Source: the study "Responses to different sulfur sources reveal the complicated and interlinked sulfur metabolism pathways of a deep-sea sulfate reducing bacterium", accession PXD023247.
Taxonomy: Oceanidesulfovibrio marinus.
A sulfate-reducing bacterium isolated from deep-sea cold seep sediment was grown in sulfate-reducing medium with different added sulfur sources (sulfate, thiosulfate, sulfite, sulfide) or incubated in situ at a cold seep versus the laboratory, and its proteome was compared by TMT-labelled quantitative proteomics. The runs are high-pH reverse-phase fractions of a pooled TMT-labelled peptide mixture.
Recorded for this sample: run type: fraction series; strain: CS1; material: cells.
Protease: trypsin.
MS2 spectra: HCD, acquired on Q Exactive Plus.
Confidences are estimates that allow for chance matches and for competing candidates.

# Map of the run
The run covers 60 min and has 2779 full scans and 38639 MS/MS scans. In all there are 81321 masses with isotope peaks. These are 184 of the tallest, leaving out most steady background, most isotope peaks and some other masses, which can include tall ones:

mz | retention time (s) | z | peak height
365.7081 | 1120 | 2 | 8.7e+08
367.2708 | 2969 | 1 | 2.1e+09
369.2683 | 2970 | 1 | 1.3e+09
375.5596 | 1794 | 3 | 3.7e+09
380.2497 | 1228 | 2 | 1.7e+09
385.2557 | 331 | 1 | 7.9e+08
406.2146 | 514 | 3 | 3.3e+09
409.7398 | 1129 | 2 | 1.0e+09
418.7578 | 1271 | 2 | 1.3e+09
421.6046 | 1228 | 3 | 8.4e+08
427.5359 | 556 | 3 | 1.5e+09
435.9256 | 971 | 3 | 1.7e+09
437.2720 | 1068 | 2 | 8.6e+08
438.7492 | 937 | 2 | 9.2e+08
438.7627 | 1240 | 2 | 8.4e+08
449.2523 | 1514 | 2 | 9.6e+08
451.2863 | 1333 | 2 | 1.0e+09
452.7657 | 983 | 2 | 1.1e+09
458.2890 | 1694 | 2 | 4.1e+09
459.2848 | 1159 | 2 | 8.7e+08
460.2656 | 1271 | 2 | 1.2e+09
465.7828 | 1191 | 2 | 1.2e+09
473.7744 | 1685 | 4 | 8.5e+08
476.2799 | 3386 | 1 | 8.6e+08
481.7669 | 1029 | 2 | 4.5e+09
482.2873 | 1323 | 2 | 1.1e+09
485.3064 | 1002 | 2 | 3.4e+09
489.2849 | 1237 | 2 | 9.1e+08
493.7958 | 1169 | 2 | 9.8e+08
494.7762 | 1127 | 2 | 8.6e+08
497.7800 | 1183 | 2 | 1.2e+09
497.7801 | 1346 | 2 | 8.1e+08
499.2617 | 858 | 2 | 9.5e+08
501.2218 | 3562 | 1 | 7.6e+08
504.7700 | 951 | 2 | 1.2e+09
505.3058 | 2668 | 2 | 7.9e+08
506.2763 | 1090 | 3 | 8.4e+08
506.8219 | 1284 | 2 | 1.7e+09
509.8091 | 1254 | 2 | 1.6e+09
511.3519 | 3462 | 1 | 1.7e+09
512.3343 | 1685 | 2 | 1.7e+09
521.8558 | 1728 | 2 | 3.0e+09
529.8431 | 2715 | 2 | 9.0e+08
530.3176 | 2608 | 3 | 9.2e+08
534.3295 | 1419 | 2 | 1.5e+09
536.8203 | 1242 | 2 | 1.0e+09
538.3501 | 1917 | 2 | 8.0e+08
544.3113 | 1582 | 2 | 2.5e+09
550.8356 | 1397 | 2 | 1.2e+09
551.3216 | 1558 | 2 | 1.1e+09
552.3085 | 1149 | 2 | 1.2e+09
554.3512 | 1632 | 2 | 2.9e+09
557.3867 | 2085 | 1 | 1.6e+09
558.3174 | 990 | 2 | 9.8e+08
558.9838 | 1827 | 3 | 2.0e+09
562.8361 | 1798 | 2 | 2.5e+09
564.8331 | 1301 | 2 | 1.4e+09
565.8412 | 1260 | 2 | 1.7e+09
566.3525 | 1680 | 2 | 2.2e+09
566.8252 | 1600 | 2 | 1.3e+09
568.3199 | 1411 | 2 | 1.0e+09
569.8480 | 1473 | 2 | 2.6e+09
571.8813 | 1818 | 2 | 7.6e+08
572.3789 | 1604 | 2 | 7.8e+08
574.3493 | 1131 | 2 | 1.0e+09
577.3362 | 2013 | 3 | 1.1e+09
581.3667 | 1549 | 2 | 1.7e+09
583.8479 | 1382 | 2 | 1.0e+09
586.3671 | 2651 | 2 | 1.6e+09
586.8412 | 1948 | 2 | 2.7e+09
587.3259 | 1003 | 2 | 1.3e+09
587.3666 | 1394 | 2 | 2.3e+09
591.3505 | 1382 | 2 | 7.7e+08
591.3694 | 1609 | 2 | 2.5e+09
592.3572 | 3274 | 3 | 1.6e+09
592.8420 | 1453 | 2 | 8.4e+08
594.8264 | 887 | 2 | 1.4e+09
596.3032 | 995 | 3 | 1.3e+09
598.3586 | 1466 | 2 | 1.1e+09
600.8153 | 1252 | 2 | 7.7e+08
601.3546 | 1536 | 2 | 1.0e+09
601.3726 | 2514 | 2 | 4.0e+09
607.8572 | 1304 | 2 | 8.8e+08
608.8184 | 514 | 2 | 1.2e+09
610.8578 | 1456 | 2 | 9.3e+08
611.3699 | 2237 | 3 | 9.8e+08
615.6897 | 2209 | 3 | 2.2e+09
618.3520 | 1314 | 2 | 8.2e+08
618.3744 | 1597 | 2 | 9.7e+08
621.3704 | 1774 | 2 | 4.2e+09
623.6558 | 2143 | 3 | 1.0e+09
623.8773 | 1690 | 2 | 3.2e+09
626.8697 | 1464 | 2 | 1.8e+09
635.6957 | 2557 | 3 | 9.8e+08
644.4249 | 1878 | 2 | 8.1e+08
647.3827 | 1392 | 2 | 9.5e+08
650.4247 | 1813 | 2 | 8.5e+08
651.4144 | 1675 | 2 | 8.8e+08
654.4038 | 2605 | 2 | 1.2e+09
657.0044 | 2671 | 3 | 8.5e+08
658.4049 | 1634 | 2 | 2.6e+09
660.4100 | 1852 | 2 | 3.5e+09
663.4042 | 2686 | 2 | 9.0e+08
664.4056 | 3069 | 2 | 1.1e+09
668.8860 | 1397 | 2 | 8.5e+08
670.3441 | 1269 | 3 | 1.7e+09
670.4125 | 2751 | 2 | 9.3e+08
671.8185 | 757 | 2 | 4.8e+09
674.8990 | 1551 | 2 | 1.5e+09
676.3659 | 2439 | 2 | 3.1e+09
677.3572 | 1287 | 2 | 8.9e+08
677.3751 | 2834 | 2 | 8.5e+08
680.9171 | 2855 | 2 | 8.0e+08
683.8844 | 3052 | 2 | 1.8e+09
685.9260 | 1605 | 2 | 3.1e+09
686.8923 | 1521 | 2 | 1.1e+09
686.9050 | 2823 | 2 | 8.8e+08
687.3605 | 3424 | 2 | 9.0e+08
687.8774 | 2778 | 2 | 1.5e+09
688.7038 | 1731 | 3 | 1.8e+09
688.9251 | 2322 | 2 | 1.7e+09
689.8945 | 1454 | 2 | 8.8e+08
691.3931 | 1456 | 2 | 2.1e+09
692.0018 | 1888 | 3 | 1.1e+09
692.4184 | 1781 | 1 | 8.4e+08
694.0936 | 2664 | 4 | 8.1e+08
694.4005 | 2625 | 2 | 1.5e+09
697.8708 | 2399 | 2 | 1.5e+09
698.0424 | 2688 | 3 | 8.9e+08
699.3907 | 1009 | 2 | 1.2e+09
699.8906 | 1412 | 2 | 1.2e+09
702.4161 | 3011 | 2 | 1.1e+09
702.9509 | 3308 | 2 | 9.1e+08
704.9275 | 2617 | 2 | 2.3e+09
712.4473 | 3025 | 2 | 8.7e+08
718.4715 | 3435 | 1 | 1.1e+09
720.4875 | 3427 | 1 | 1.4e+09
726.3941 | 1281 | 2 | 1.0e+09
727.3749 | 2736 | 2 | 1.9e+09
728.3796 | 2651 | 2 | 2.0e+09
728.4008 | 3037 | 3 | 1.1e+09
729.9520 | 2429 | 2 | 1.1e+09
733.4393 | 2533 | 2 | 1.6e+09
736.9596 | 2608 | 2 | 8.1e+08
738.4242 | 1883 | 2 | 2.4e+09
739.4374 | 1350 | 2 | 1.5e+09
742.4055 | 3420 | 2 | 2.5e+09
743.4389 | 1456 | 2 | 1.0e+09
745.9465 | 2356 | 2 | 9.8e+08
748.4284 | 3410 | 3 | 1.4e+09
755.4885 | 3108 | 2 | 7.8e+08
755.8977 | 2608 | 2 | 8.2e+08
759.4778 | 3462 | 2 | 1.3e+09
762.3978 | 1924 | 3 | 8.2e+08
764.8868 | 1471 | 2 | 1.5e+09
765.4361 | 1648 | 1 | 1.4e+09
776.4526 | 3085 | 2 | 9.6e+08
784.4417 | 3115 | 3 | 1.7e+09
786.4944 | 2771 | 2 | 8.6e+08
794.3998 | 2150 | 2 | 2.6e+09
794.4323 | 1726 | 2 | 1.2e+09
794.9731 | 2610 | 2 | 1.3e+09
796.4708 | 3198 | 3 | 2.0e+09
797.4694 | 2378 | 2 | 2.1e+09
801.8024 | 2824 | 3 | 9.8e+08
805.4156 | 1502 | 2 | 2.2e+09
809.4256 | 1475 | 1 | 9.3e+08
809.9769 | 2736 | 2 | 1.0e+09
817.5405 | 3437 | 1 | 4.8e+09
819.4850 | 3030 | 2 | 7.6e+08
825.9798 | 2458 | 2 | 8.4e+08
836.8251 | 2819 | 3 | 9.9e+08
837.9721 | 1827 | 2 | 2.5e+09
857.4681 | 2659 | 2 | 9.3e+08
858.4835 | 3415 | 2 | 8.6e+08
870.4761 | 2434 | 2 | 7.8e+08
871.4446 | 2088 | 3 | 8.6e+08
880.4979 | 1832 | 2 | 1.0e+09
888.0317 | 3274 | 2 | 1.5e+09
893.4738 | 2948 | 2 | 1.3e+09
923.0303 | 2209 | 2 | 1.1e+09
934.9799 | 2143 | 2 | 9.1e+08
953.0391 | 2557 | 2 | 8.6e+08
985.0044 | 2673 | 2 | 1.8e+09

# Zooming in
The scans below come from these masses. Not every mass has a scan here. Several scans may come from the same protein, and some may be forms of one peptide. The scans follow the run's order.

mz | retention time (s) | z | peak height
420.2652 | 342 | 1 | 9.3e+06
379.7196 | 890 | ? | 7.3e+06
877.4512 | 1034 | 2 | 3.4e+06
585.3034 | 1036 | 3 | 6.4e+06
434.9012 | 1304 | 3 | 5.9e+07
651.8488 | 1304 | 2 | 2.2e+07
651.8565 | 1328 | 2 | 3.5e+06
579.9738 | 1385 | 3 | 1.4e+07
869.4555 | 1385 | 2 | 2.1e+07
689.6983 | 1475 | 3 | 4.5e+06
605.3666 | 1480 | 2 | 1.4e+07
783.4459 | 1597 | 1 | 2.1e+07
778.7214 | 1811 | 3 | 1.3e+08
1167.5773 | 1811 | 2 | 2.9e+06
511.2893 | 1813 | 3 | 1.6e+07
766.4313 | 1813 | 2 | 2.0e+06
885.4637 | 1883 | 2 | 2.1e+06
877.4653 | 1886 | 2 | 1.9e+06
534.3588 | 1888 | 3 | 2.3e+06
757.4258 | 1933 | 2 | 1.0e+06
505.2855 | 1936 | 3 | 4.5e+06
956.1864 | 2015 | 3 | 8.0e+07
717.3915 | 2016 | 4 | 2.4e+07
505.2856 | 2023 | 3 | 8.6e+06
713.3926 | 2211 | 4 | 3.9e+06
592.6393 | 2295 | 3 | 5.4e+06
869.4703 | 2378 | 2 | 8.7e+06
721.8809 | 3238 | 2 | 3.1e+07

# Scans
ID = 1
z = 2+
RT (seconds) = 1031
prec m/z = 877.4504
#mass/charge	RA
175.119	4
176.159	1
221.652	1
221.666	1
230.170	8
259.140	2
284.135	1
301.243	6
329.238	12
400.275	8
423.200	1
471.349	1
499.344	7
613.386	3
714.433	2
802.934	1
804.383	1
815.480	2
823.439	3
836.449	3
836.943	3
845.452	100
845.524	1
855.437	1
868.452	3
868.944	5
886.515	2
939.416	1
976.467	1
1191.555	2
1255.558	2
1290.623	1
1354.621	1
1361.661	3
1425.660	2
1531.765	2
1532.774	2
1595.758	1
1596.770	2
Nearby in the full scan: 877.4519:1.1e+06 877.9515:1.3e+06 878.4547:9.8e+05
Assigned peaks: 175.119: y1, 423.200: y3, 939.416: y9, 1255.558: y12, 1354.621: y13, 1425.660: y14, 329.238: b1, 400.275: b2, 499.344: b3, 613.386: b4, 714.433: b5, 815.480: b6, 886.515: b7, 259.140: y2-NH3, 804.383: y8-CH4SO, 976.467: y10-CH4SO, 1191.555: y12-CH4SO, 1290.623: y13-CH4SO, 1361.661: y14-CH4SO, 301.243: a1, 471.349: a3, 845.452: precursor-CH4SO^2+, 868.452: precursor-H2O^2+, 868.944: precursor-NH3^2+, 230.170: intact tag
Suggested sequence: (+229.16)-VAVNTTAGTASEM(+15.99)TR (prob. 99%)

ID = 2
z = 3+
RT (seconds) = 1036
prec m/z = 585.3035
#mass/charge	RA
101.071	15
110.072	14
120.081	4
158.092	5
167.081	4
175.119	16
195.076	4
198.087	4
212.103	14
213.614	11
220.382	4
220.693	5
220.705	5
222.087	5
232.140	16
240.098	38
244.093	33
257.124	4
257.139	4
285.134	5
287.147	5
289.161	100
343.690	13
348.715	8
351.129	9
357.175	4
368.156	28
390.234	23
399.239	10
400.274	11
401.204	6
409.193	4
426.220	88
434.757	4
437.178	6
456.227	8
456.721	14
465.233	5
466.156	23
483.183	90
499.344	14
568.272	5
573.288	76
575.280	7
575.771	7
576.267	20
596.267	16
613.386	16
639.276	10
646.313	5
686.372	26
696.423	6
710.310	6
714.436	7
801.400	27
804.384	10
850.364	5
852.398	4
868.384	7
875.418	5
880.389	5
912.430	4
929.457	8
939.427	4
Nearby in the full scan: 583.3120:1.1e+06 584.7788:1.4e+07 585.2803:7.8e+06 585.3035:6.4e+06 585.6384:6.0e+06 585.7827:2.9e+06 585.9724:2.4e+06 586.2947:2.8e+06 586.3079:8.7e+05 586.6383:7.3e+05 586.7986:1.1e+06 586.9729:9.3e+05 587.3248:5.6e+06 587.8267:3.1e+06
Same neutral mass as scan 1, in a different charge state and at about the same time. The peaks in common include that scan's b2, b3, b4, b5, y1 and y9.
Assigned peaks: 175.119: y1, 212.103: y3^2+, 639.276: y5, 710.310: y6, 868.384: y8, 939.427: y9, 400.274: b2, 499.344: b3, 613.386: b4, 714.436: b5, 158.092: y1-NH3, 575.280: y5-CH4SO, 646.313: y6-CH4SO, 804.384: y8-CH4SO, 850.364: y8-H2O, 875.418: y9-CH4SO, 696.423: b5-H2O
Suggested sequence: (+229.16)-VAVNTTAGTASEM(+15.99)TR (prob. 90%)

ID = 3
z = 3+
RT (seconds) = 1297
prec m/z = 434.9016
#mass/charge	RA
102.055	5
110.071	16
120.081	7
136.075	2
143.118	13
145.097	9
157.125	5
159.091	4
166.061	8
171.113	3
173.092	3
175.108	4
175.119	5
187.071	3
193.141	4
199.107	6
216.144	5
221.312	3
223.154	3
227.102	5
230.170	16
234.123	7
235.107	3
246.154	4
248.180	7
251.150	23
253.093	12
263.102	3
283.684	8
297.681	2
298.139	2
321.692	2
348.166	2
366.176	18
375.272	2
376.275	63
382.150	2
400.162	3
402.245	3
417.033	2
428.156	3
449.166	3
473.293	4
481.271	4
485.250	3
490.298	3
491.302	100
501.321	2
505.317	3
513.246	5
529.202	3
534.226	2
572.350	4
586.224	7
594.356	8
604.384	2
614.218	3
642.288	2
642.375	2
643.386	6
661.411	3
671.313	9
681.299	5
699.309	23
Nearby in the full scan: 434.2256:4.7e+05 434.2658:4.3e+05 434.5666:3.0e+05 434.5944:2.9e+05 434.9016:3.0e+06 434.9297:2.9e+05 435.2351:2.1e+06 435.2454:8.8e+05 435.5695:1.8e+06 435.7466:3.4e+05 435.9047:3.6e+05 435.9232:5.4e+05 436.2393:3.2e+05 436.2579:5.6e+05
Assigned peaks: 376.275: y1, 491.302: y2, 246.154: y2^2+, 604.384: y3, 661.411: y4, 251.150: b2, 366.176: b3, 513.246: b4, 642.288: b5, 699.309: b6, 473.293: y2-H2O, 348.166: b3-H2O, 681.299: b6-H2O, 223.154: a2, 485.250: a4, 671.313: a6, 143.118: internal-GI-CO, 171.113: internal-GI, 187.071: internal-EG, 235.107: internal-DF-CO, 253.093: internal-HD, 263.102: internal-DF, 400.162: internal-HDF, 449.166: internal-DFEG, 529.202: internal-HDFE, 102.055: imm(E), 110.071: imm(H), 120.081: imm(F), 230.170: intact tag
Suggested sequence: IHDFEGIDK(+229.16) (prob. 99%)

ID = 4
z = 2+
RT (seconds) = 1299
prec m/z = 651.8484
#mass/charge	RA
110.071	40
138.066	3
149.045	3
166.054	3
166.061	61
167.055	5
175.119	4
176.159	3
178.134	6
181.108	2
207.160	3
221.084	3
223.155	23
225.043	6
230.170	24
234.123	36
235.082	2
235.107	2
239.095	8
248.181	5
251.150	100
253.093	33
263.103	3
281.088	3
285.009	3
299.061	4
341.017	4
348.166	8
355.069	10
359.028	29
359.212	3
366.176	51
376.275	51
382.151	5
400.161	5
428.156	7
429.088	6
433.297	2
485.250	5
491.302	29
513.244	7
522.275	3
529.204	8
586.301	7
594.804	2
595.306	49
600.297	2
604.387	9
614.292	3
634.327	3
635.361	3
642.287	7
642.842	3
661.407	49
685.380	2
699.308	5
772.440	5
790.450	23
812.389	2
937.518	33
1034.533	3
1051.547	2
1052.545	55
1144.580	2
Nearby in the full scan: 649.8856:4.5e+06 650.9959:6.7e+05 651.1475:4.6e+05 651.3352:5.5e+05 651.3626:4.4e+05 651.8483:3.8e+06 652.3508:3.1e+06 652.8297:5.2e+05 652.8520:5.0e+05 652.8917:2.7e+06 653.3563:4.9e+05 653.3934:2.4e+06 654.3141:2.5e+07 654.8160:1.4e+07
Same neutral mass as scan 3, at another charge and at about the same time. Recurring here: that scan's b3, b4, b5, b6, y1, y2, y3 and y4.
Assigned peaks: 376.275: y1, 491.302: y2, 604.387: y3, 661.407: y4, 790.450: y5, 937.518: y6, 1052.545: y7, 595.306: y8^2+, 251.150: b2, 366.176: b3, 513.244: b4, 642.287: b5, 699.308: b6, 812.389: b7, 772.440: y5-H2O, 1034.533: y7-H2O, 586.301: y8-H2O^2+, 348.166: b3-H2O, 223.155: a2, 485.250: a4, 614.292: a5, 642.842: precursor-H2O^2+, 235.107: internal-DF-CO, 253.093: internal-HD, 263.103: internal-DF, 400.161: internal-HDF, 529.204: internal-HDFE, 110.071: imm(H), 230.170: intact tag
Suggested sequence: IHDFEGIDK(+229.16) (prob. 99%)

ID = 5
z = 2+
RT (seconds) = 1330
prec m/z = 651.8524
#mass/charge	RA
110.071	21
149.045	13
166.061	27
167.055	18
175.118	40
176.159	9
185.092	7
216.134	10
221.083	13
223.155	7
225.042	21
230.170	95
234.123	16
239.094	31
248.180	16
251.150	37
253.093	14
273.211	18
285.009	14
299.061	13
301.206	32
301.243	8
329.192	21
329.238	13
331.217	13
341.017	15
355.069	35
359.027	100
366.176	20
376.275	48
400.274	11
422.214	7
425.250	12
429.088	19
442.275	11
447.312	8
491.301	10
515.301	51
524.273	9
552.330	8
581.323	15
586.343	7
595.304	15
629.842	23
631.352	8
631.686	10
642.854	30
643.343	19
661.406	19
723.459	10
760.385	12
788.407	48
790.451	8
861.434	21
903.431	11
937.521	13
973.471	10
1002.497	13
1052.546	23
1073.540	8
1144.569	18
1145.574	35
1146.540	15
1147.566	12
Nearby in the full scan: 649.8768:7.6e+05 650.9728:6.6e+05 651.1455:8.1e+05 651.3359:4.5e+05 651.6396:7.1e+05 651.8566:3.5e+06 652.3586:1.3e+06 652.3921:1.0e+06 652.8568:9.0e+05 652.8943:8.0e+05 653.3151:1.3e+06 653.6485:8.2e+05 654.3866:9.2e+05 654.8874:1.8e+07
Same neutral mass as scan 3, in a different charge state. Shared peaks include that scan's b2, b3, y1, y2 and y4.
Assigned peaks: 376.275: y1, 491.301: y2, 661.406: y4, 790.451: y5, 937.521: y6, 1052.546: y7, 595.304: y8^2+, 251.150: b2, 366.176: b3, 223.155: a2, 110.071: imm(H), 230.170: intact tag
Suggested sequence: IHDFEGIDK(+229.16) (prob. 99%)

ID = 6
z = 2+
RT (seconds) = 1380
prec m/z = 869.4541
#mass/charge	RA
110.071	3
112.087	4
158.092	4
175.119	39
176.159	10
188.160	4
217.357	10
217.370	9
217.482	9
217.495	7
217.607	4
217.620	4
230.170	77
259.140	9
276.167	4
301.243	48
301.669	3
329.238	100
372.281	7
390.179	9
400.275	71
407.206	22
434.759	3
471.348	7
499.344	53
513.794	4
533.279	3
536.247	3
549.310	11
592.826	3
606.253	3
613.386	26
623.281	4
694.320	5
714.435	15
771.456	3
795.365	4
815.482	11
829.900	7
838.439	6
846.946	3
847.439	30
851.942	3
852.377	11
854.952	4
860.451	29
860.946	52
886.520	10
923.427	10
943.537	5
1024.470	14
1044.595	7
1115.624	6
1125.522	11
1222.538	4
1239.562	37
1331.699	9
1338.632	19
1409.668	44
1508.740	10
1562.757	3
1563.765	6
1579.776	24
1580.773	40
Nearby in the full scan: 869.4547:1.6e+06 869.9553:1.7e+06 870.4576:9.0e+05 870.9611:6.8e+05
Against scan 1, the neutral mass is about 15.99 Da lighter. Recurring here: scan 1's b1, b2, b3, b4, b5, b6, b7 and y1. Moved by the same mass: scan 1's y3 to 407.206, y9 to 923.427, y12 to 1239.562, y13 to 1338.632, y14 to 1409.668.
Assigned peaks: 175.119: y1, 276.167: y2, 407.206: y3, 536.247: y4, 623.281: y5, 694.320: y6, 795.365: y7, 923.427: y9, 1024.470: y10, 1125.522: y11, 1239.562: y12, 1338.632: y13, 1409.668: y14, 329.238: b1, 400.275: b2, 499.344: b3, 613.386: b4, 714.435: b5, 815.482: b6, 886.520: b7, 943.537: b8, 1044.595: b9, 1115.624: b10, 1331.699: b12, 158.092: y1-NH3, 259.140: y2-NH3, 390.179: y3-NH3, 606.253: y5-NH3, 1222.538: y12-NH3, 301.243: a1, 372.281: a2, 471.348: a3, 860.451: precursor-H2O^2+, 860.946: precursor-NH3^2+, 112.087: imm(R-NH3), 230.170: intact tag
Suggested sequence: (+229.16)-VAVNTTAGTASEMTR (prob. 99%)

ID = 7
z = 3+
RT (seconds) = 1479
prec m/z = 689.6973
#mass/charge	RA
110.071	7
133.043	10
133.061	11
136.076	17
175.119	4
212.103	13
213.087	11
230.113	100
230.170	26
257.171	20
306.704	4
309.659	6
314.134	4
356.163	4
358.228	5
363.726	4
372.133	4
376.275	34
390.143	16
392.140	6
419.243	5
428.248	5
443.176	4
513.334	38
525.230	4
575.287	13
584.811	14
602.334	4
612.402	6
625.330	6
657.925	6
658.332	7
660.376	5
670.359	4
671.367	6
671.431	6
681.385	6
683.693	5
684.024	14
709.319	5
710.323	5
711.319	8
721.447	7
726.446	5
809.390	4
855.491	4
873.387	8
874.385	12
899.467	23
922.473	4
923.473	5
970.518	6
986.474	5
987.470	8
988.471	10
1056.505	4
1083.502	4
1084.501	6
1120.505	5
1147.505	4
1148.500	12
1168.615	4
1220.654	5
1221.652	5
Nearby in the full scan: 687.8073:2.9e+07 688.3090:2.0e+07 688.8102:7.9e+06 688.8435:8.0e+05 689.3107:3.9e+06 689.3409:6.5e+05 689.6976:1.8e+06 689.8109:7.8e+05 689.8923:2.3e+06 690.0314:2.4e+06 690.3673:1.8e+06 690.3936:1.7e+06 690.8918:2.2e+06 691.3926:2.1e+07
Assigned peaks: 376.275: y1, 513.334: y2, 257.171: y2^2+, 612.402: y3, 306.704: y3^2+, 726.446: y4, 363.726: y4^2+, 855.491: y5, 428.248: y5^2+, 970.518: y6, 1168.615: y8, 584.811: y8^2+, 575.287: b3, 899.467: b6, 419.243: y5-H2O^2+, 670.359: b4-H2O, 683.693: precursor-H2O^3+, 684.024: precursor-NH3^3+, 314.134: internal-PTD, 443.176: internal-PTDE, 525.230: internal-PNPTD, 110.071: imm(H), 230.170: intact tag
Suggested sequence: (+229.16)-DETIPNPTDENVHK(+229.16) (prob. 99%)

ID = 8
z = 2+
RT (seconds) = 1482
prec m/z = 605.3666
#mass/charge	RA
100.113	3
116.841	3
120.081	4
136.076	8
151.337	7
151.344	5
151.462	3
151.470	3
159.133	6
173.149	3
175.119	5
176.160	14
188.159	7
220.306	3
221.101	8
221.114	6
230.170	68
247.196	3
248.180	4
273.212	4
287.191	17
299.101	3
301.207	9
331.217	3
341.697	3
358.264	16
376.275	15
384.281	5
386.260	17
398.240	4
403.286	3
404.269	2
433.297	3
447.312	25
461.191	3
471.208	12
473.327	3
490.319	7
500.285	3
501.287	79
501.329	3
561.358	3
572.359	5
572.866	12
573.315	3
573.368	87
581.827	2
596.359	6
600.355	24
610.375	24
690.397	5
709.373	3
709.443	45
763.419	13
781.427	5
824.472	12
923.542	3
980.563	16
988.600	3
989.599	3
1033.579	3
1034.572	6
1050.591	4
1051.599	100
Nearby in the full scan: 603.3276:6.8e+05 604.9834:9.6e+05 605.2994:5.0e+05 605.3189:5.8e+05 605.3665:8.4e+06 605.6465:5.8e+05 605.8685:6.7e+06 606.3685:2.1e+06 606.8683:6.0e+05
Assigned peaks: 447.312: y2, 610.375: y3, 709.443: y4, 824.472: y5, 923.542: y6, 287.191: b1, 386.260: b2, 501.287: b3, 600.355: b4, 763.419: b5, 358.264: a2, 572.359: a4, 596.359: precursor-H2O^2+, 136.076: imm(Y), 230.170: intact tag
Suggested sequence: (+229.16)-GVDVYK(+229.16)A (prob. 95%)

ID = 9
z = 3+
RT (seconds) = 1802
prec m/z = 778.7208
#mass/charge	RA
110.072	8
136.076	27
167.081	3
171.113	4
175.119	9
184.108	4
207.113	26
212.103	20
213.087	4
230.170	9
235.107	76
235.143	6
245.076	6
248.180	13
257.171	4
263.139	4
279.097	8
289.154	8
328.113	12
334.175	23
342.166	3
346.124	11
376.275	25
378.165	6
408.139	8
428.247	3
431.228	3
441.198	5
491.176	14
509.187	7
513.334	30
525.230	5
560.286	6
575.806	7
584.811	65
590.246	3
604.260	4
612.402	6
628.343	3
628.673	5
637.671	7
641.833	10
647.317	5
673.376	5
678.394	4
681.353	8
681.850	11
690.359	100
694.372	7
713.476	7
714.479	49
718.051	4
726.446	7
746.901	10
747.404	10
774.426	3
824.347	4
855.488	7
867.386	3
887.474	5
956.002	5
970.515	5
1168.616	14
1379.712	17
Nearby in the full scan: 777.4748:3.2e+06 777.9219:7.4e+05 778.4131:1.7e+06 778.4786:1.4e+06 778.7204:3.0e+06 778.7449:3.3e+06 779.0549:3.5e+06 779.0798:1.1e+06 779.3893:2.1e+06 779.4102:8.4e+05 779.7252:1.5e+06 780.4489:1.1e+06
Compared with scan 7, this peptide measures about 267.07 Da heavier. Shared peaks include that scan's y2^2+, y3, y4, y5, y5^2+, y6, y8 and y8^2+.
Assigned peaks: 376.275: y1, 513.334: y2, 257.171: y2^2+, 612.402: y3, 726.446: y4, 855.488: y5, 428.247: y5^2+, 970.515: y6, 1168.616: y8, 584.811: y8^2+, 641.833: y9^2+, 1379.712: y10, 690.359: y10^2+, 746.901: y11^2+, 235.107: b2, 334.175: b3, 575.806: y8-H2O^2+, 681.353: y10-H2O^2+, 681.850: y10-NH3^2+, 824.347: b7-H2O, 207.113: a2, 171.113: internal-AV, 184.108: internal-PN-CO, 212.103: internal-PN, 235.143: internal-VY-CO, 245.076: internal-DE, 263.139: internal-VY, 279.097: internal-YD, 328.113: internal-DET-H2O, 346.124: internal-DET, 378.165: internal-VYD, 408.139: internal-YDE, 509.187: internal-YDET, 525.230: internal-PNPTD, 110.072: imm(H), 136.076: imm(Y), 230.170: intact tag, 747.404: y11^2+ isotope
Suggested sequence: YAVYDETIPNPTDENVHK(+229.16) (prob. 99%)

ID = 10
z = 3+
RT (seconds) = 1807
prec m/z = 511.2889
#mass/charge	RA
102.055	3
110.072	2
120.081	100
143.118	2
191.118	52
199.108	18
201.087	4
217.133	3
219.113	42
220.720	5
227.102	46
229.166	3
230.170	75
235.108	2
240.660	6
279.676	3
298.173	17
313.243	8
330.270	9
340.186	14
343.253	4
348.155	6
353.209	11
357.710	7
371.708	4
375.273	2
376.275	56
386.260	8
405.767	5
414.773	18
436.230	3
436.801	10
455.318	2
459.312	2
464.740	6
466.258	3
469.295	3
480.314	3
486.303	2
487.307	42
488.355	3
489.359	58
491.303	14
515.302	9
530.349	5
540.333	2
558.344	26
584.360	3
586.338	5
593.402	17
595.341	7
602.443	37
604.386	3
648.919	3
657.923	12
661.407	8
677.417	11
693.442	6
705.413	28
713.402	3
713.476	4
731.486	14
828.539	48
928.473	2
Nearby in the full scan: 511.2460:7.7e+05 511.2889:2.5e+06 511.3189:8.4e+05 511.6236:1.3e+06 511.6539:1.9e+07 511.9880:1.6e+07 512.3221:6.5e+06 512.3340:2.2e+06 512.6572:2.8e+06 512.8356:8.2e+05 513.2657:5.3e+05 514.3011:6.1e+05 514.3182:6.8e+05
Compared with scan 5, the neutral mass is about 229.15 Da heavier. Shared peaks include that scan's y1, y2 and y4. Moved by the same mass: scan 5's b2 to 480.314, b3 to 595.341.
Assigned peaks: 376.275: y1, 491.303: y2, 604.386: y3, 661.407: y4, 343.253: b1, 480.314: b2, 240.660: b2^2+, 595.341: b3, 298.173: b3^2+, 371.708: b4^2+, 436.230: b5^2+, 928.473: b6, 464.740: b6^2+, 102.055: imm(E), 110.072: imm(H), 120.081: imm(F), 230.170: intact tag
Suggested sequence: (+229.16)-IHDFEGIDK(+229.16) (prob. 99%)

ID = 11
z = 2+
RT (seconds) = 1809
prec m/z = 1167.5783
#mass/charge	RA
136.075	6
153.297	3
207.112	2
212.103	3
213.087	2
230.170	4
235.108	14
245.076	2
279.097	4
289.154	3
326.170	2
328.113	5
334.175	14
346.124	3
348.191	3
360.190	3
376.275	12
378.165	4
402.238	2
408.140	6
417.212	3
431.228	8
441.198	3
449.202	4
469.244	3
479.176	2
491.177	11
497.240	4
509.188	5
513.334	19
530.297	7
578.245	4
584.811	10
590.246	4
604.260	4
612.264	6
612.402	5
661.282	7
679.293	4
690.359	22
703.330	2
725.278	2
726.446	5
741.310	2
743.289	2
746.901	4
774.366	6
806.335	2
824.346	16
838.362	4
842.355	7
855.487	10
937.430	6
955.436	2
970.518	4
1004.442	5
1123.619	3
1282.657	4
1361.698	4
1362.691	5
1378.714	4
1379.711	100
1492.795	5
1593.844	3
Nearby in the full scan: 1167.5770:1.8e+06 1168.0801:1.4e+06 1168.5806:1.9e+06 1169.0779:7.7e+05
The same neutral mass as scan 9, in a different charge state and at about the same time. Recurring here: scan 9's y2, y3, y4, y5, y6, y10, y10^2+ and y11^2+.
Assigned peaks: 376.275: y1, 513.334: y2, 612.402: y3, 726.446: y4, 855.487: y5, 970.518: y6, 1282.657: y9, 1379.711: y10, 690.359: y10^2+, 1492.795: y11, 746.901: y11^2+, 1593.844: y12, 235.108: b2, 334.175: b3, 497.240: b4, 612.264: b5, 741.310: b6, 842.355: b7, 955.436: b8, 1361.698: y10-H2O, 1362.691: y10-NH3, 824.346: b7-H2O, 937.430: b8-H2O, 207.112: a2, 469.244: a4, 212.103: internal-PN, 245.076: internal-DE, 279.097: internal-YD, 328.113: internal-DET-H2O, 346.124: internal-DET, 378.165: internal-VYD, 408.140: internal-YDE, 449.202: internal-AVYD, 509.188: internal-YDET, 136.075: imm(Y), 230.170: intact tag
Suggested sequence: YAVYDETIPNPTDENVHK(+229.16) (prob. 99%)

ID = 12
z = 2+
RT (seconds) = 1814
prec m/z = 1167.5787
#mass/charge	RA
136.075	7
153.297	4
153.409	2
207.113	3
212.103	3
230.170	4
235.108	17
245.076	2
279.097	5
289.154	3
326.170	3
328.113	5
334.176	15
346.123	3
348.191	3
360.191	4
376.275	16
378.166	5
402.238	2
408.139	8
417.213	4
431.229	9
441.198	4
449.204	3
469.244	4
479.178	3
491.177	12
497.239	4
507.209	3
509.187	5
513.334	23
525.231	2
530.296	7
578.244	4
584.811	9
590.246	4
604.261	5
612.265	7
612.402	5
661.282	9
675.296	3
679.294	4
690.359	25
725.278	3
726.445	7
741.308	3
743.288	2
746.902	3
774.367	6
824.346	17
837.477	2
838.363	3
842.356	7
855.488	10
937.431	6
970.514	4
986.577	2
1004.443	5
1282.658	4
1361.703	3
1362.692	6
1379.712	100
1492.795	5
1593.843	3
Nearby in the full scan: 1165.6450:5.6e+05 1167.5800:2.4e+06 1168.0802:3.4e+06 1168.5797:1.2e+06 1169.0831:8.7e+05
Same precursor as scan 11 and at about the same time. The peaks in common include that scan's y5, y6, y9, y10, y10^2+, y11, y11^2+ and y12.
Assigned peaks: 376.275: y1, 513.334: y2, 612.402: y3, 726.445: y4, 855.488: y5, 970.514: y6, 1282.658: y9, 1379.712: y10, 690.359: y10^2+, 1492.795: y11, 746.902: y11^2+, 1593.843: y12, 235.108: b2, 334.176: b3, 497.239: b4, 612.265: b5, 741.308: b6, 842.356: b7, 837.477: y5-H2O, 1361.703: y10-H2O, 1362.692: y10-NH3, 824.346: b7-H2O, 937.431: b8-H2O, 207.113: a2, 469.244: a4, 212.103: internal-PN, 245.076: internal-DE, 279.097: internal-YD, 328.113: internal-DET-H2O, 346.123: internal-DET, 378.166: internal-VYD, 408.139: internal-YDE, 449.204: internal-AVYD, 507.209: internal-VYDE, 509.187: internal-YDET, 525.231: internal-PNPTD, 136.075: imm(Y), 230.170: intact tag
Suggested sequence: YAVYDETIPNPTDENVHK(+229.16) (prob. 99%)

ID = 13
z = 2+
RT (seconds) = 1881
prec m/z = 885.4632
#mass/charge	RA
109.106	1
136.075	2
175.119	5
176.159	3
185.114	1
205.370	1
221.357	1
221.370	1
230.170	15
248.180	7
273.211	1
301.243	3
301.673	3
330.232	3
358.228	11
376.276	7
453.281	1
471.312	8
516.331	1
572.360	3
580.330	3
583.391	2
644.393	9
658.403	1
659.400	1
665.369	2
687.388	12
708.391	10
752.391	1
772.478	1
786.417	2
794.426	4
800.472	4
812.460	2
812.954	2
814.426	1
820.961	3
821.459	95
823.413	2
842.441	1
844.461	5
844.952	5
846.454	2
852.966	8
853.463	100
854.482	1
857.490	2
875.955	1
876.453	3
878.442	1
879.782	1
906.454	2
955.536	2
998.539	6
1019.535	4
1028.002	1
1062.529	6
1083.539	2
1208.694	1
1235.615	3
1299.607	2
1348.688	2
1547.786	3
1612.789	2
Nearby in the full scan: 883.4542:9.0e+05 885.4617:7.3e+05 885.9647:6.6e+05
Assigned peaks: 376.276: y1, 580.330: y3, 708.391: y5, 823.413: y6, 1083.539: y8, 1299.607: y10, 358.228: b1, 471.312: b2, 572.360: b3, 687.388: b4, 800.472: b5, 1062.529: b7, 516.331: y3-CH4SO, 644.393: y5-CH4SO, 906.454: y7-CH4SO, 1019.535: y8-CH4SO, 1235.615: y10-CH4SO, 1348.688: y11-CH4SO, 998.539: b7-CH4SO, 330.232: a1, 772.478: a5, 853.463: precursor-CH4SO^2+, 876.453: precursor-H2O^2+, 230.170: intact tag
Suggested sequence: (+229.16)-QITDLM(+15.99)DGAGM(+15.99)K(+229.16) (prob. 99%)

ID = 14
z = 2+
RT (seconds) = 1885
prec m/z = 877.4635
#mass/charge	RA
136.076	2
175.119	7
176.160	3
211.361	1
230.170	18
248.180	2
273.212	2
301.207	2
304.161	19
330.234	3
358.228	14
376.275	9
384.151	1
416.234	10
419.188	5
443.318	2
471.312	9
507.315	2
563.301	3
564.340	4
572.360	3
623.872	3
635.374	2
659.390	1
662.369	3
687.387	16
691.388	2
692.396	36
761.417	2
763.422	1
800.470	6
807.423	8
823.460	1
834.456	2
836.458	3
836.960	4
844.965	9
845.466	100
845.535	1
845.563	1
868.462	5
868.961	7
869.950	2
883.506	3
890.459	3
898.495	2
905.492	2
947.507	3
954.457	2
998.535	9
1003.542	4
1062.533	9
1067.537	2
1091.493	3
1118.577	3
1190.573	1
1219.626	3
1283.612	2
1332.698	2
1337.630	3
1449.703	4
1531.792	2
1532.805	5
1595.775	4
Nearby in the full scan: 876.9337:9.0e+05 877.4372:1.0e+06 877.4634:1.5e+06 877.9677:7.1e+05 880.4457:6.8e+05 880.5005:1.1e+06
Compared with scan 13, this peptide measures about 16.00 Da lighter. Shared peaks include scan 13's b1, b2, b3, b4, b5, b7 and y1. Moved by the same mass: that scan's y3 to 564.340, y5 to 692.396, y6 to 807.423, y8 to 1067.537, y10 to 1283.612.
Assigned peaks: 376.275: y1, 507.315: y2, 564.340: y3, 635.374: y4, 692.396: y5, 807.423: y6, 954.457: y7, 1067.537: y8, 1283.612: y10, 358.228: b1, 471.312: b2, 572.360: b3, 687.387: b4, 800.470: b5, 947.507: b6, 1062.533: b7, 890.459: y7-CH4SO, 1003.542: y8-CH4SO, 1118.577: y9-CH4SO, 1332.698: y11-CH4SO, 883.506: b6-CH4SO, 998.535: b7-CH4SO, 330.234: a1, 443.318: a2, 659.390: a4, 845.466: precursor-CH4SO^2+, 868.462: precursor-H2O^2+, 230.170: intact tag, 868.961: precursor-H2O^2+ isotope
Suggested sequence: (+229.16)-QITDLM(+15.99)DGAGMK(+229.16) (prob. 99%)

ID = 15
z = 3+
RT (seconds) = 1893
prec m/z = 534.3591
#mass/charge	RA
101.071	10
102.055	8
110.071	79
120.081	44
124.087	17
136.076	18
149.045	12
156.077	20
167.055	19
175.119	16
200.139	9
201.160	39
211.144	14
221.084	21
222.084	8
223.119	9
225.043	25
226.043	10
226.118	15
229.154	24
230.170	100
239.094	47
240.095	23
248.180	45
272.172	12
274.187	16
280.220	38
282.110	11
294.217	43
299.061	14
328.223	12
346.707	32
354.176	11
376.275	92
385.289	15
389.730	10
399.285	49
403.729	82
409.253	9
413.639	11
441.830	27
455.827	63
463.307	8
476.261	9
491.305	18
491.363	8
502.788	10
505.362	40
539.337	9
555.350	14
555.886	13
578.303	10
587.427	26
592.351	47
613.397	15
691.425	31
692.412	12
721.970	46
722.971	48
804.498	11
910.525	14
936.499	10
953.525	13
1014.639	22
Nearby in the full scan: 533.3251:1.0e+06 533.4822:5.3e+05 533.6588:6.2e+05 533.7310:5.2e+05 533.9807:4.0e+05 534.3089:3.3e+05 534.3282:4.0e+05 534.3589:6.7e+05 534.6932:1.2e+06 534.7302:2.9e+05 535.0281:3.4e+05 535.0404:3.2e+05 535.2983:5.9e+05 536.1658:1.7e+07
Assigned peaks: 376.275: y1, 491.305: y2, 592.351: y3, 804.498: y5, 1014.639: y7, 587.427: b1, 294.217: b1^2+, 399.285: b3^2+, 455.827: b4^2+, 505.362: b5^2+, 555.886: b6^2+, 613.397: b7^2+, 230.170: intact tag
Suggested sequence: (+229.16)-K(+229.16)PLIVTDK(+229.16) (prob. 99%)

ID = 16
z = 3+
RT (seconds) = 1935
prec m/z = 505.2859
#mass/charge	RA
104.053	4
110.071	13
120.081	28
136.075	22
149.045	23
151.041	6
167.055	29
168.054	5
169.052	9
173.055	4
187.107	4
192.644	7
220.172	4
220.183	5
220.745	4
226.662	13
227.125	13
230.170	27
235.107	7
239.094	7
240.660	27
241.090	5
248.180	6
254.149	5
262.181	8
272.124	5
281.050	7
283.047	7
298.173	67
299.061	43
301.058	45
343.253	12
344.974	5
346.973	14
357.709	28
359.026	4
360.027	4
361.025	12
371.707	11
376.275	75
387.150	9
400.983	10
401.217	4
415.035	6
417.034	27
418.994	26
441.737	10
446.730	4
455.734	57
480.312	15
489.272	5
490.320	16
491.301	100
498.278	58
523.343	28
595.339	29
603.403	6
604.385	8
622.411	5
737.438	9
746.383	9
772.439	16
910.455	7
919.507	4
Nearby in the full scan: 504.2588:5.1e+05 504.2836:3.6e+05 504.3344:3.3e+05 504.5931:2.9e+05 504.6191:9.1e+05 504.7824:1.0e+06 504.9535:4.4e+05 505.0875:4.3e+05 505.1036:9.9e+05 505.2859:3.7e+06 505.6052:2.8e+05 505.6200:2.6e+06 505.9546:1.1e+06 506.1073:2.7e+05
Compared with scan 10, the neutral mass is about 18.01 Da lighter. Shared peaks include scan 10's b2, b2^2+, b3, b3^2+, b4^2+, y1, y2 and y3. Shifted by that mass, divided by the ion's charge: scan 10's b6 to 910.455, b6^2+ to 455.734.
Assigned peaks: 376.275: y1, 491.301: y2, 604.385: y3, 772.439: y5, 919.507: y6, 343.253: b1, 480.312: b2, 240.660: b2^2+, 595.339: b3, 298.173: b3^2+, 371.707: b4^2+, 910.455: b6, 455.734: b6^2+, 446.730: b6-H2O^2+, 110.071: imm(H), 120.081: imm(F), 230.170: intact tag
Suggested sequence: (+229.16)-IHDFE(-18.01)GIDK(+229.16) (prob. 85%)

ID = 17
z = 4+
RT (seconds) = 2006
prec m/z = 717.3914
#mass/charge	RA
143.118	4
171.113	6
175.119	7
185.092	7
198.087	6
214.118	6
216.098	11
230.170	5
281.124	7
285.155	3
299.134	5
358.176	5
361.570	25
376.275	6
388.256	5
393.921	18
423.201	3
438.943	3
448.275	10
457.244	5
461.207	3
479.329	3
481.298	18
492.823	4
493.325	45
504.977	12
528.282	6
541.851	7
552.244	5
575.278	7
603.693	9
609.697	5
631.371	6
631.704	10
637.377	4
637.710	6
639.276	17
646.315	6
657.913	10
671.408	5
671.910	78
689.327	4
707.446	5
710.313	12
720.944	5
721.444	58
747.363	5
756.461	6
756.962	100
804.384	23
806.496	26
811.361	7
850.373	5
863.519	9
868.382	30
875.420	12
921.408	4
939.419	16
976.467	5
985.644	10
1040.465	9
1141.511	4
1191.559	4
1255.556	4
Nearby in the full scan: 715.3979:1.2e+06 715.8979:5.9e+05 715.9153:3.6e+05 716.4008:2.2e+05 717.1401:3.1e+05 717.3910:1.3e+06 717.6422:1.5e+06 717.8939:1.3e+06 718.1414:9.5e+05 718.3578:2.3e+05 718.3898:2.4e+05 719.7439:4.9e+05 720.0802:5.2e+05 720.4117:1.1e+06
Relative to scan 2, the neutral mass is about 1112.65 Da heavier. Recurring here: that scan's y1, y5, y6, y8 and y9.
Assigned peaks: 175.119: y1, 423.201: y3, 552.244: y4, 639.276: y5, 710.313: y6, 811.361: y7, 868.382: y8, 939.419: y9, 1040.465: y10, 1141.511: y11, 1255.556: y12, 388.256: b3^2+, 985.644: b5, 493.325: b5^2+, 541.851: b6^2+, 671.910: b8^2+, 721.444: b9^2+, 756.962: b10^2+, 806.496: b11^2+, 863.519: b12^2+, 575.278: y5-CH4SO, 646.315: y6-CH4SO, 747.363: y7-CH4SO, 804.384: y8-CH4SO, 850.373: y8-H2O, 875.420: y9-CH4SO, 921.408: y9-H2O, 461.207: y9-H2O^2+, 976.467: y10-CH4SO, 1191.559: y12-CH4SO, 143.118: internal-VA-CO, 171.113: internal-VA, 198.087: internal-NT-H2O, 214.118: internal-VN, 216.098: internal-NT, 285.155: internal-AVN, 358.176: internal-PPY, 457.244: internal-PPYV, 528.282: internal-PPYVA, 230.170: intact tag
Suggested sequence: (+229.16)-STK(+229.16)PLPPYVAVNTTAGTASEM(+15.99)TR (prob. 99%)

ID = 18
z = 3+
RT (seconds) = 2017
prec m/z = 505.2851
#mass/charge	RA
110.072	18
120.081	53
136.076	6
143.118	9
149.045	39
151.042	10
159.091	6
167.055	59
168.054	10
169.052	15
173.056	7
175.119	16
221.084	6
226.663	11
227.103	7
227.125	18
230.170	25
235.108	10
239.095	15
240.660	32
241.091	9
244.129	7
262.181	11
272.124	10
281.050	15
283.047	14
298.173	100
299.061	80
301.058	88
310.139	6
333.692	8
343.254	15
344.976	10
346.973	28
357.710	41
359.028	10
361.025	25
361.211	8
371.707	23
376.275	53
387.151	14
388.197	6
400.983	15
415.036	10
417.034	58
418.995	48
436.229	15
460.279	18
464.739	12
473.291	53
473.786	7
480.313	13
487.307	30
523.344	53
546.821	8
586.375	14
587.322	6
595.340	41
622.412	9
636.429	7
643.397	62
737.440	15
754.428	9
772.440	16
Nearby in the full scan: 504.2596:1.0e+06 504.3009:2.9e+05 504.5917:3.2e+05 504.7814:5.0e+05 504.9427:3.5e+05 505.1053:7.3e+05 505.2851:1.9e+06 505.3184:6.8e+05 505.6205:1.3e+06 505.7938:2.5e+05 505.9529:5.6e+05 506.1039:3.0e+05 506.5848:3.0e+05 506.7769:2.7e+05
The same precursor as scan 16. A modification may sit on another residue here, which would move the fragments between the two sites. The peaks in common include scan 16's b1, b2, b2^2+, b3, b3^2+, b4^2+, y1 and y5.
Assigned peaks: 376.275: y1, 473.291: y2, 586.375: y3, 643.397: y4, 772.440: y5, 343.254: b1, 480.313: b2, 240.660: b2^2+, 595.340: b3, 298.173: b3^2+, 371.707: b4^2+, 436.229: b5^2+, 464.739: b6^2+, 754.428: y5-H2O, 110.072: imm(H), 120.081: imm(F), 230.170: intact tag
Suggested sequence: (+229.16)-IHDFEGID(-18.01)K(+229.16) (prob. 90%)

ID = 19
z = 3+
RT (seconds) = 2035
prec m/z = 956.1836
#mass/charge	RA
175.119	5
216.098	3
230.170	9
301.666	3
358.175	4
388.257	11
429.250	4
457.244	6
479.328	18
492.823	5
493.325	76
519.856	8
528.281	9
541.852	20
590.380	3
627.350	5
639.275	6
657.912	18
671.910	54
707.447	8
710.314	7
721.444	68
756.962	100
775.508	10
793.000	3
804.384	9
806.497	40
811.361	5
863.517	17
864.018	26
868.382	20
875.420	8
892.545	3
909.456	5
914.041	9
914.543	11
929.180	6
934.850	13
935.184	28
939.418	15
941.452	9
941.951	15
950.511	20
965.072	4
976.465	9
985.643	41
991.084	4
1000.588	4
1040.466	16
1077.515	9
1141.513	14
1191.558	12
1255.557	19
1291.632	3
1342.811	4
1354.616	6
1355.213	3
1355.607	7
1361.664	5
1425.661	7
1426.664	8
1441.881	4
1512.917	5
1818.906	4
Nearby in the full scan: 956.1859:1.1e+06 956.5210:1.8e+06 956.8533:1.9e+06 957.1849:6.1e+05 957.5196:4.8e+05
Same neutral mass as scan 17, in a different charge state and at about the same time. Shared peaks include that scan's y5, y6, y7, y8, y9, y10, y11 and y12.
Assigned peaks: 175.119: y1, 639.275: y5, 710.314: y6, 811.361: y7, 868.382: y8, 939.418: y9, 1040.466: y10, 1141.513: y11, 1255.557: y12, 1354.616: y13, 1425.661: y14, 941.452: y18^2+, 775.508: b3, 388.257: b3^2+, 985.643: b5, 493.325: b5^2+, 541.852: b6^2+, 590.380: b7^2+, 1342.811: b8, 671.910: b8^2+, 1441.881: b9, 721.444: b9^2+, 1512.917: b10, 756.962: b10^2+, 806.497: b11^2+, 863.517: b12^2+, 914.041: b13^2+, 804.384: y8-CH4SO, 875.420: y9-CH4SO, 976.465: y10-CH4SO, 1077.515: y11-CH4SO, 1191.558: y12-CH4SO, 1361.664: y14-CH4SO, 909.456: y18-CH4SO^2+, 991.084: b15-H2O^2+, 934.850: precursor-CH4SO^3+, 950.511: precursor-NH3^3+, 216.098: internal-NT, 358.175: internal-PPY, 457.244: internal-PPYV, 528.281: internal-PPYVA, 627.350: internal-PPYVAV, 230.170: intact tag, 864.018: b12^2+ isotope, 914.543: b13^2+ isotope, 935.184: precursor-CH4SO^3+ isotope, 941.951: y18^2+ isotope, 1426.664: y14 isotope
Suggested sequence: (+229.16)-STK(+229.16)PLPPYVAVNTTAGTASEM(+15.99)TR (prob. 99%)

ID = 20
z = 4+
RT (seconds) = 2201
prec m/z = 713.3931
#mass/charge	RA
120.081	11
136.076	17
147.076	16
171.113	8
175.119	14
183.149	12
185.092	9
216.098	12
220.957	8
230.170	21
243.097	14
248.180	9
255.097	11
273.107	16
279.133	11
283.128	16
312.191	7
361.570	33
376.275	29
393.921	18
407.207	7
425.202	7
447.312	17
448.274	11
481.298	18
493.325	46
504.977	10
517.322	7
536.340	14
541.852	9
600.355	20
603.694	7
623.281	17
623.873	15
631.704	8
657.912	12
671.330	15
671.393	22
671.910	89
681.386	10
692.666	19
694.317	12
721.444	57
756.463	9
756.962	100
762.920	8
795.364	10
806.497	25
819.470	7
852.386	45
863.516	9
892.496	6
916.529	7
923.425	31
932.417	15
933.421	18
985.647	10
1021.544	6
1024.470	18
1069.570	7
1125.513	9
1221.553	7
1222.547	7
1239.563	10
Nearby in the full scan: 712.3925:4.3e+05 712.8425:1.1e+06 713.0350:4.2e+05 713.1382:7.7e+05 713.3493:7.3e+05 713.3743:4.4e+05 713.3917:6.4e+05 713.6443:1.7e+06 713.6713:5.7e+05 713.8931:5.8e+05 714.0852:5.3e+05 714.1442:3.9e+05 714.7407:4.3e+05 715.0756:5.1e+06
Against scan 19, this peptide measures about 15.99 Da lighter. Recurring here: that scan's b5^2+, b6^2+, b8^2+, b9^2+, b10^2+, b11^2+, b12^2+ and y1. Shifted by that mass: that scan's y5 to 623.281, y6 to 694.317, y7 to 795.364, y8 to 852.386, y9 to 923.425.
Assigned peaks: 175.119: y1, 407.207: y3, 623.281: y5, 694.317: y6, 795.364: y7, 852.386: y8, 923.425: y9, 1024.470: y10, 1125.513: y11, 1239.563: y12, 985.647: b5, 493.325: b5^2+, 541.852: b6^2+, 671.910: b8^2+, 721.444: b9^2+, 756.962: b10^2+, 806.497: b11^2+, 863.516: b12^2+, 1221.553: y12-H2O, 171.113: internal-VA, 216.098: internal-NT, 136.076: imm(Y), 230.170: intact tag, 1222.547: y12-H2O isotope
Suggested sequence: (+229.16)-STK(+229.16)PLPPYVAVNTTAGTASEMTR (prob. 99%)

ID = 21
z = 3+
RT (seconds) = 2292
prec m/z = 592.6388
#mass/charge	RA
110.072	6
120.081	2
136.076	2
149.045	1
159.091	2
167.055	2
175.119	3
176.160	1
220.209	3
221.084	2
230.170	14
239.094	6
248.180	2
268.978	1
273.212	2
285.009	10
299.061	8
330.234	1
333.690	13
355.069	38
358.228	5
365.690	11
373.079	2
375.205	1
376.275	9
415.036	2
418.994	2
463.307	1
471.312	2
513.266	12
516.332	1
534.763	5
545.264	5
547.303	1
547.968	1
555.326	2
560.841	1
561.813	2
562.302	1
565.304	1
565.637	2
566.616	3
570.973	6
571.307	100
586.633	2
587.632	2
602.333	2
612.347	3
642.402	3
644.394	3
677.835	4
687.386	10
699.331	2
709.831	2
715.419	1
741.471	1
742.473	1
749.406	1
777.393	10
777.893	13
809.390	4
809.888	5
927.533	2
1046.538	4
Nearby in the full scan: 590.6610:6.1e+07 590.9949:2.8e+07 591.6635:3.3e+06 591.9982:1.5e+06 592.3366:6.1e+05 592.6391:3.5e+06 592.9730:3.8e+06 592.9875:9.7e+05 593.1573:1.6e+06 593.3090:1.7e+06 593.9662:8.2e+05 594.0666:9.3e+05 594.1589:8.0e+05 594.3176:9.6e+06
Assigned peaks: none
Suggested sequence: none found

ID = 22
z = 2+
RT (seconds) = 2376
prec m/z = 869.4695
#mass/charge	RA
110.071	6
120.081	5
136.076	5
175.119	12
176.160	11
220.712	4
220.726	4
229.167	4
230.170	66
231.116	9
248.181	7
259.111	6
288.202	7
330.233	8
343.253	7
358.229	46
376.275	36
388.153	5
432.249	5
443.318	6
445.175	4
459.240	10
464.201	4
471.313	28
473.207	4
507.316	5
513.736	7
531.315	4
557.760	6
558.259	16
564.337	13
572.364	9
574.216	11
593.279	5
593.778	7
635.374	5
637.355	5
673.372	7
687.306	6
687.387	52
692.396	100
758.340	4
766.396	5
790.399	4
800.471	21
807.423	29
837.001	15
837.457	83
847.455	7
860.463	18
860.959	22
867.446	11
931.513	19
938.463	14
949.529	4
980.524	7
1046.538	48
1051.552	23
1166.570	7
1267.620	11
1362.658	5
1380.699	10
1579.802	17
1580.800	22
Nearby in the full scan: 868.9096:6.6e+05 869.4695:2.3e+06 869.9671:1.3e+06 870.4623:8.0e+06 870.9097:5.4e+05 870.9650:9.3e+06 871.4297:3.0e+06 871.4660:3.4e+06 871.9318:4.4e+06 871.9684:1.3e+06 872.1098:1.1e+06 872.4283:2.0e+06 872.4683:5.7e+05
Against scan 14, the neutral mass is about 15.99 Da lighter. Recurring here: that scan's b4, b5, y1, y2, y3, y4, y5 and y6. Moved by the same mass: that scan's b6 to 931.513, b7 to 1046.538, y7 to 938.463, y8 to 1051.552, y10 to 1267.620.
Assigned peaks: 376.275: y1, 507.316: y2, 564.337: y3, 635.374: y4, 692.396: y5, 807.423: y6, 938.463: y7, 1051.552: y8, 1166.570: y9, 1267.620: y10, 1380.699: y11, 358.229: b1, 471.313: b2, 572.364: b3, 687.387: b4, 800.471: b5, 931.513: b6, 1046.538: b7, 1362.658: b11, 790.399: y6-NH3, 330.233: a1, 443.318: a2, 860.463: precursor-H2O^2+, 860.959: precursor-NH3^2+, 230.170: intact tag
Suggested sequence: (+229.16)-QITDLMDGAGMK(+229.16) (prob. 99%)

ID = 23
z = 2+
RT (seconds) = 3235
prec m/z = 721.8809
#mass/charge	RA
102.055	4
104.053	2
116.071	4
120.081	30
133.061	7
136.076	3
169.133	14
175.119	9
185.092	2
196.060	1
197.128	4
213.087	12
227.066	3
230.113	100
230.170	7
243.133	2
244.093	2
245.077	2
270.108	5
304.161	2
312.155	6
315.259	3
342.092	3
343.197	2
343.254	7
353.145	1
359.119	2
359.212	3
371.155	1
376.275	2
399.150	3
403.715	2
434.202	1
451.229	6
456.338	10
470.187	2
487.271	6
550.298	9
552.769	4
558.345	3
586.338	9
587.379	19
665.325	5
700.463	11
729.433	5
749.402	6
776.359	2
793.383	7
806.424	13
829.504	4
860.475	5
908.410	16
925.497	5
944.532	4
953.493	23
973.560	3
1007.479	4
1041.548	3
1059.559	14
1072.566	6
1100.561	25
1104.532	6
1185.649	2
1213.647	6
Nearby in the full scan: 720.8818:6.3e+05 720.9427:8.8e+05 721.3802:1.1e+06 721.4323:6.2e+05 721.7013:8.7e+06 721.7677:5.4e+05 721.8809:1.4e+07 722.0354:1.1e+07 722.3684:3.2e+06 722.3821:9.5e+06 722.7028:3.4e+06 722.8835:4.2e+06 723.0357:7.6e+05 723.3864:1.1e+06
Assigned peaks: 133.061: y1, 230.113: y2, 343.197: y3, 359.212: b1, 487.271: b2, 586.338: b3, 749.402: b4, 806.424: b5, 953.493: b6, 1100.561: b7, 1213.647: b8, 213.087: y2-NH3, 558.345: a3, 925.497: a6, 1072.566: a7, 1185.649: a8, 102.055: imm(E), 120.081: imm(F), 136.076: imm(Y), 230.170: intact tag
Suggested sequence: (+229.16)-EQVYGFFIPN (prob. 99%)

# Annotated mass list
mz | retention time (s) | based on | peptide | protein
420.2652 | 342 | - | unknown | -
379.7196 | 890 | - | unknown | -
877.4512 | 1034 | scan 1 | (+229.16)-VAVNTTAGTASEM(+15.99)TR | Iron-containing alcohol dehydrogenase (A0A6P1Z9T4)
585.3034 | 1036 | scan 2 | (+229.16)-VAVNTTAGTASEM(+15.99)TR | Iron-containing alcohol dehydrogenase (A0A6P1Z9T4)
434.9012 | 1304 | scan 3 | IHDFEGIDK(+229.16) | Iron-containing alcohol dehydrogenase (A0A6P1Z9T4)
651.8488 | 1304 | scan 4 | IHDFEGIDK(+229.16) | Iron-containing alcohol dehydrogenase (A0A6P1Z9T4)
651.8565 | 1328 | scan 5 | IHDFEGIDK(+229.16) | Iron-containing alcohol dehydrogenase (A0A6P1Z9T4)
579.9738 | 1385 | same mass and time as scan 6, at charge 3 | (+229.16)-VAVNTTAGTASEMTR | Iron-containing alcohol dehydrogenase (A0A6P1Z9T4)
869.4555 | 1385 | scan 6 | (+229.16)-VAVNTTAGTASEMTR | Iron-containing alcohol dehydrogenase (A0A6P1Z9T4)
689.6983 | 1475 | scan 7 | (+229.16)-DETIPNPTDENVHK(+229.16) | Iron-containing alcohol dehydrogenase (A0A6P1Z9T4)
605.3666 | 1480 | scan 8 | (+229.16)-GVDVYK(+229.16)A | Iron-containing alcohol dehydrogenase (A0A6P1Z9T4)
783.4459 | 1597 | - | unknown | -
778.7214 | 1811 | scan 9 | YAVYDETIPNPTDENVHK(+229.16) | Iron-containing alcohol dehydrogenase (A0A6P1Z9T4)
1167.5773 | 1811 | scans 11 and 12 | YAVYDETIPNPTDENVHK(+229.16) | Iron-containing alcohol dehydrogenase (A0A6P1Z9T4)
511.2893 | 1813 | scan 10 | (+229.16)-IHDFEGIDK(+229.16) | Iron-containing alcohol dehydrogenase (A0A6P1Z9T4)
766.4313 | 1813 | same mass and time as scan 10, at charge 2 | (+229.16)-IHDFEGIDK(+229.16) | Iron-containing alcohol dehydrogenase (A0A6P1Z9T4)
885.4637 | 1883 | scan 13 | (+229.16)-QITDLM(+15.99)DGAGM(+15.99)K(+229.16) | Iron-containing alcohol dehydrogenase (A0A6P1Z9T4)
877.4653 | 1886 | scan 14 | (+229.16)-QITDLM(+15.99)DGAGMK(+229.16) | Iron-containing alcohol dehydrogenase (A0A6P1Z9T4)
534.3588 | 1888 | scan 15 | (+229.16)-K(+229.16)PLIVTDK(+229.16) | Iron-containing alcohol dehydrogenase (A0A6P1Z9T4)
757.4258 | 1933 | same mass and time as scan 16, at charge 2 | (+229.16)-IHDFE(-18.01)GIDK(+229.16) | Iron-containing alcohol dehydrogenase (A0A6P1Z9T4)
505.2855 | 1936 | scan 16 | (+229.16)-IHDFE(-18.01)GIDK(+229.16) | Iron-containing alcohol dehydrogenase (A0A6P1Z9T4)
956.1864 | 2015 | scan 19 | (+229.16)-STK(+229.16)PLPPYVAVNTTAGTASEM(+15.99)TR | Iron-containing alcohol dehydrogenase (A0A6P1Z9T4)
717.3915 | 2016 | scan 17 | (+229.16)-STK(+229.16)PLPPYVAVNTTAGTASEM(+15.99)TR | Iron-containing alcohol dehydrogenase (A0A6P1Z9T4)
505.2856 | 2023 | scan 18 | (+229.16)-IHDFEGID(-18.01)K(+229.16) | Iron-containing alcohol dehydrogenase (A0A6P1Z9T4)
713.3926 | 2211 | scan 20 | (+229.16)-STK(+229.16)PLPPYVAVNTTAGTASEMTR | Iron-containing alcohol dehydrogenase (A0A6P1Z9T4)
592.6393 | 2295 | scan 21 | unknown | -
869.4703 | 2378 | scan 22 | (+229.16)-QITDLMDGAGMK(+229.16) | Iron-containing alcohol dehydrogenase (A0A6P1Z9T4)
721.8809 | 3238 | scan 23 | (+229.16)-EQVYGFFIPN | Iron-containing alcohol dehydrogenase (A0A6P1Z9T4)

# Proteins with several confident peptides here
- Scans 1, 2, 3, 4, 5, 6, 7, 8, 9, 10, 11, 12, 13, 14, 15, 16, 17, 18, 19, 20, 22 and 23: 9 peptides of Iron-containing alcohol dehydrogenase (DQK91_21595, A0A6P1Z9T4). These scans cover residues 5-14, 37-44, 54-90 and 121-152 of its 393 residues.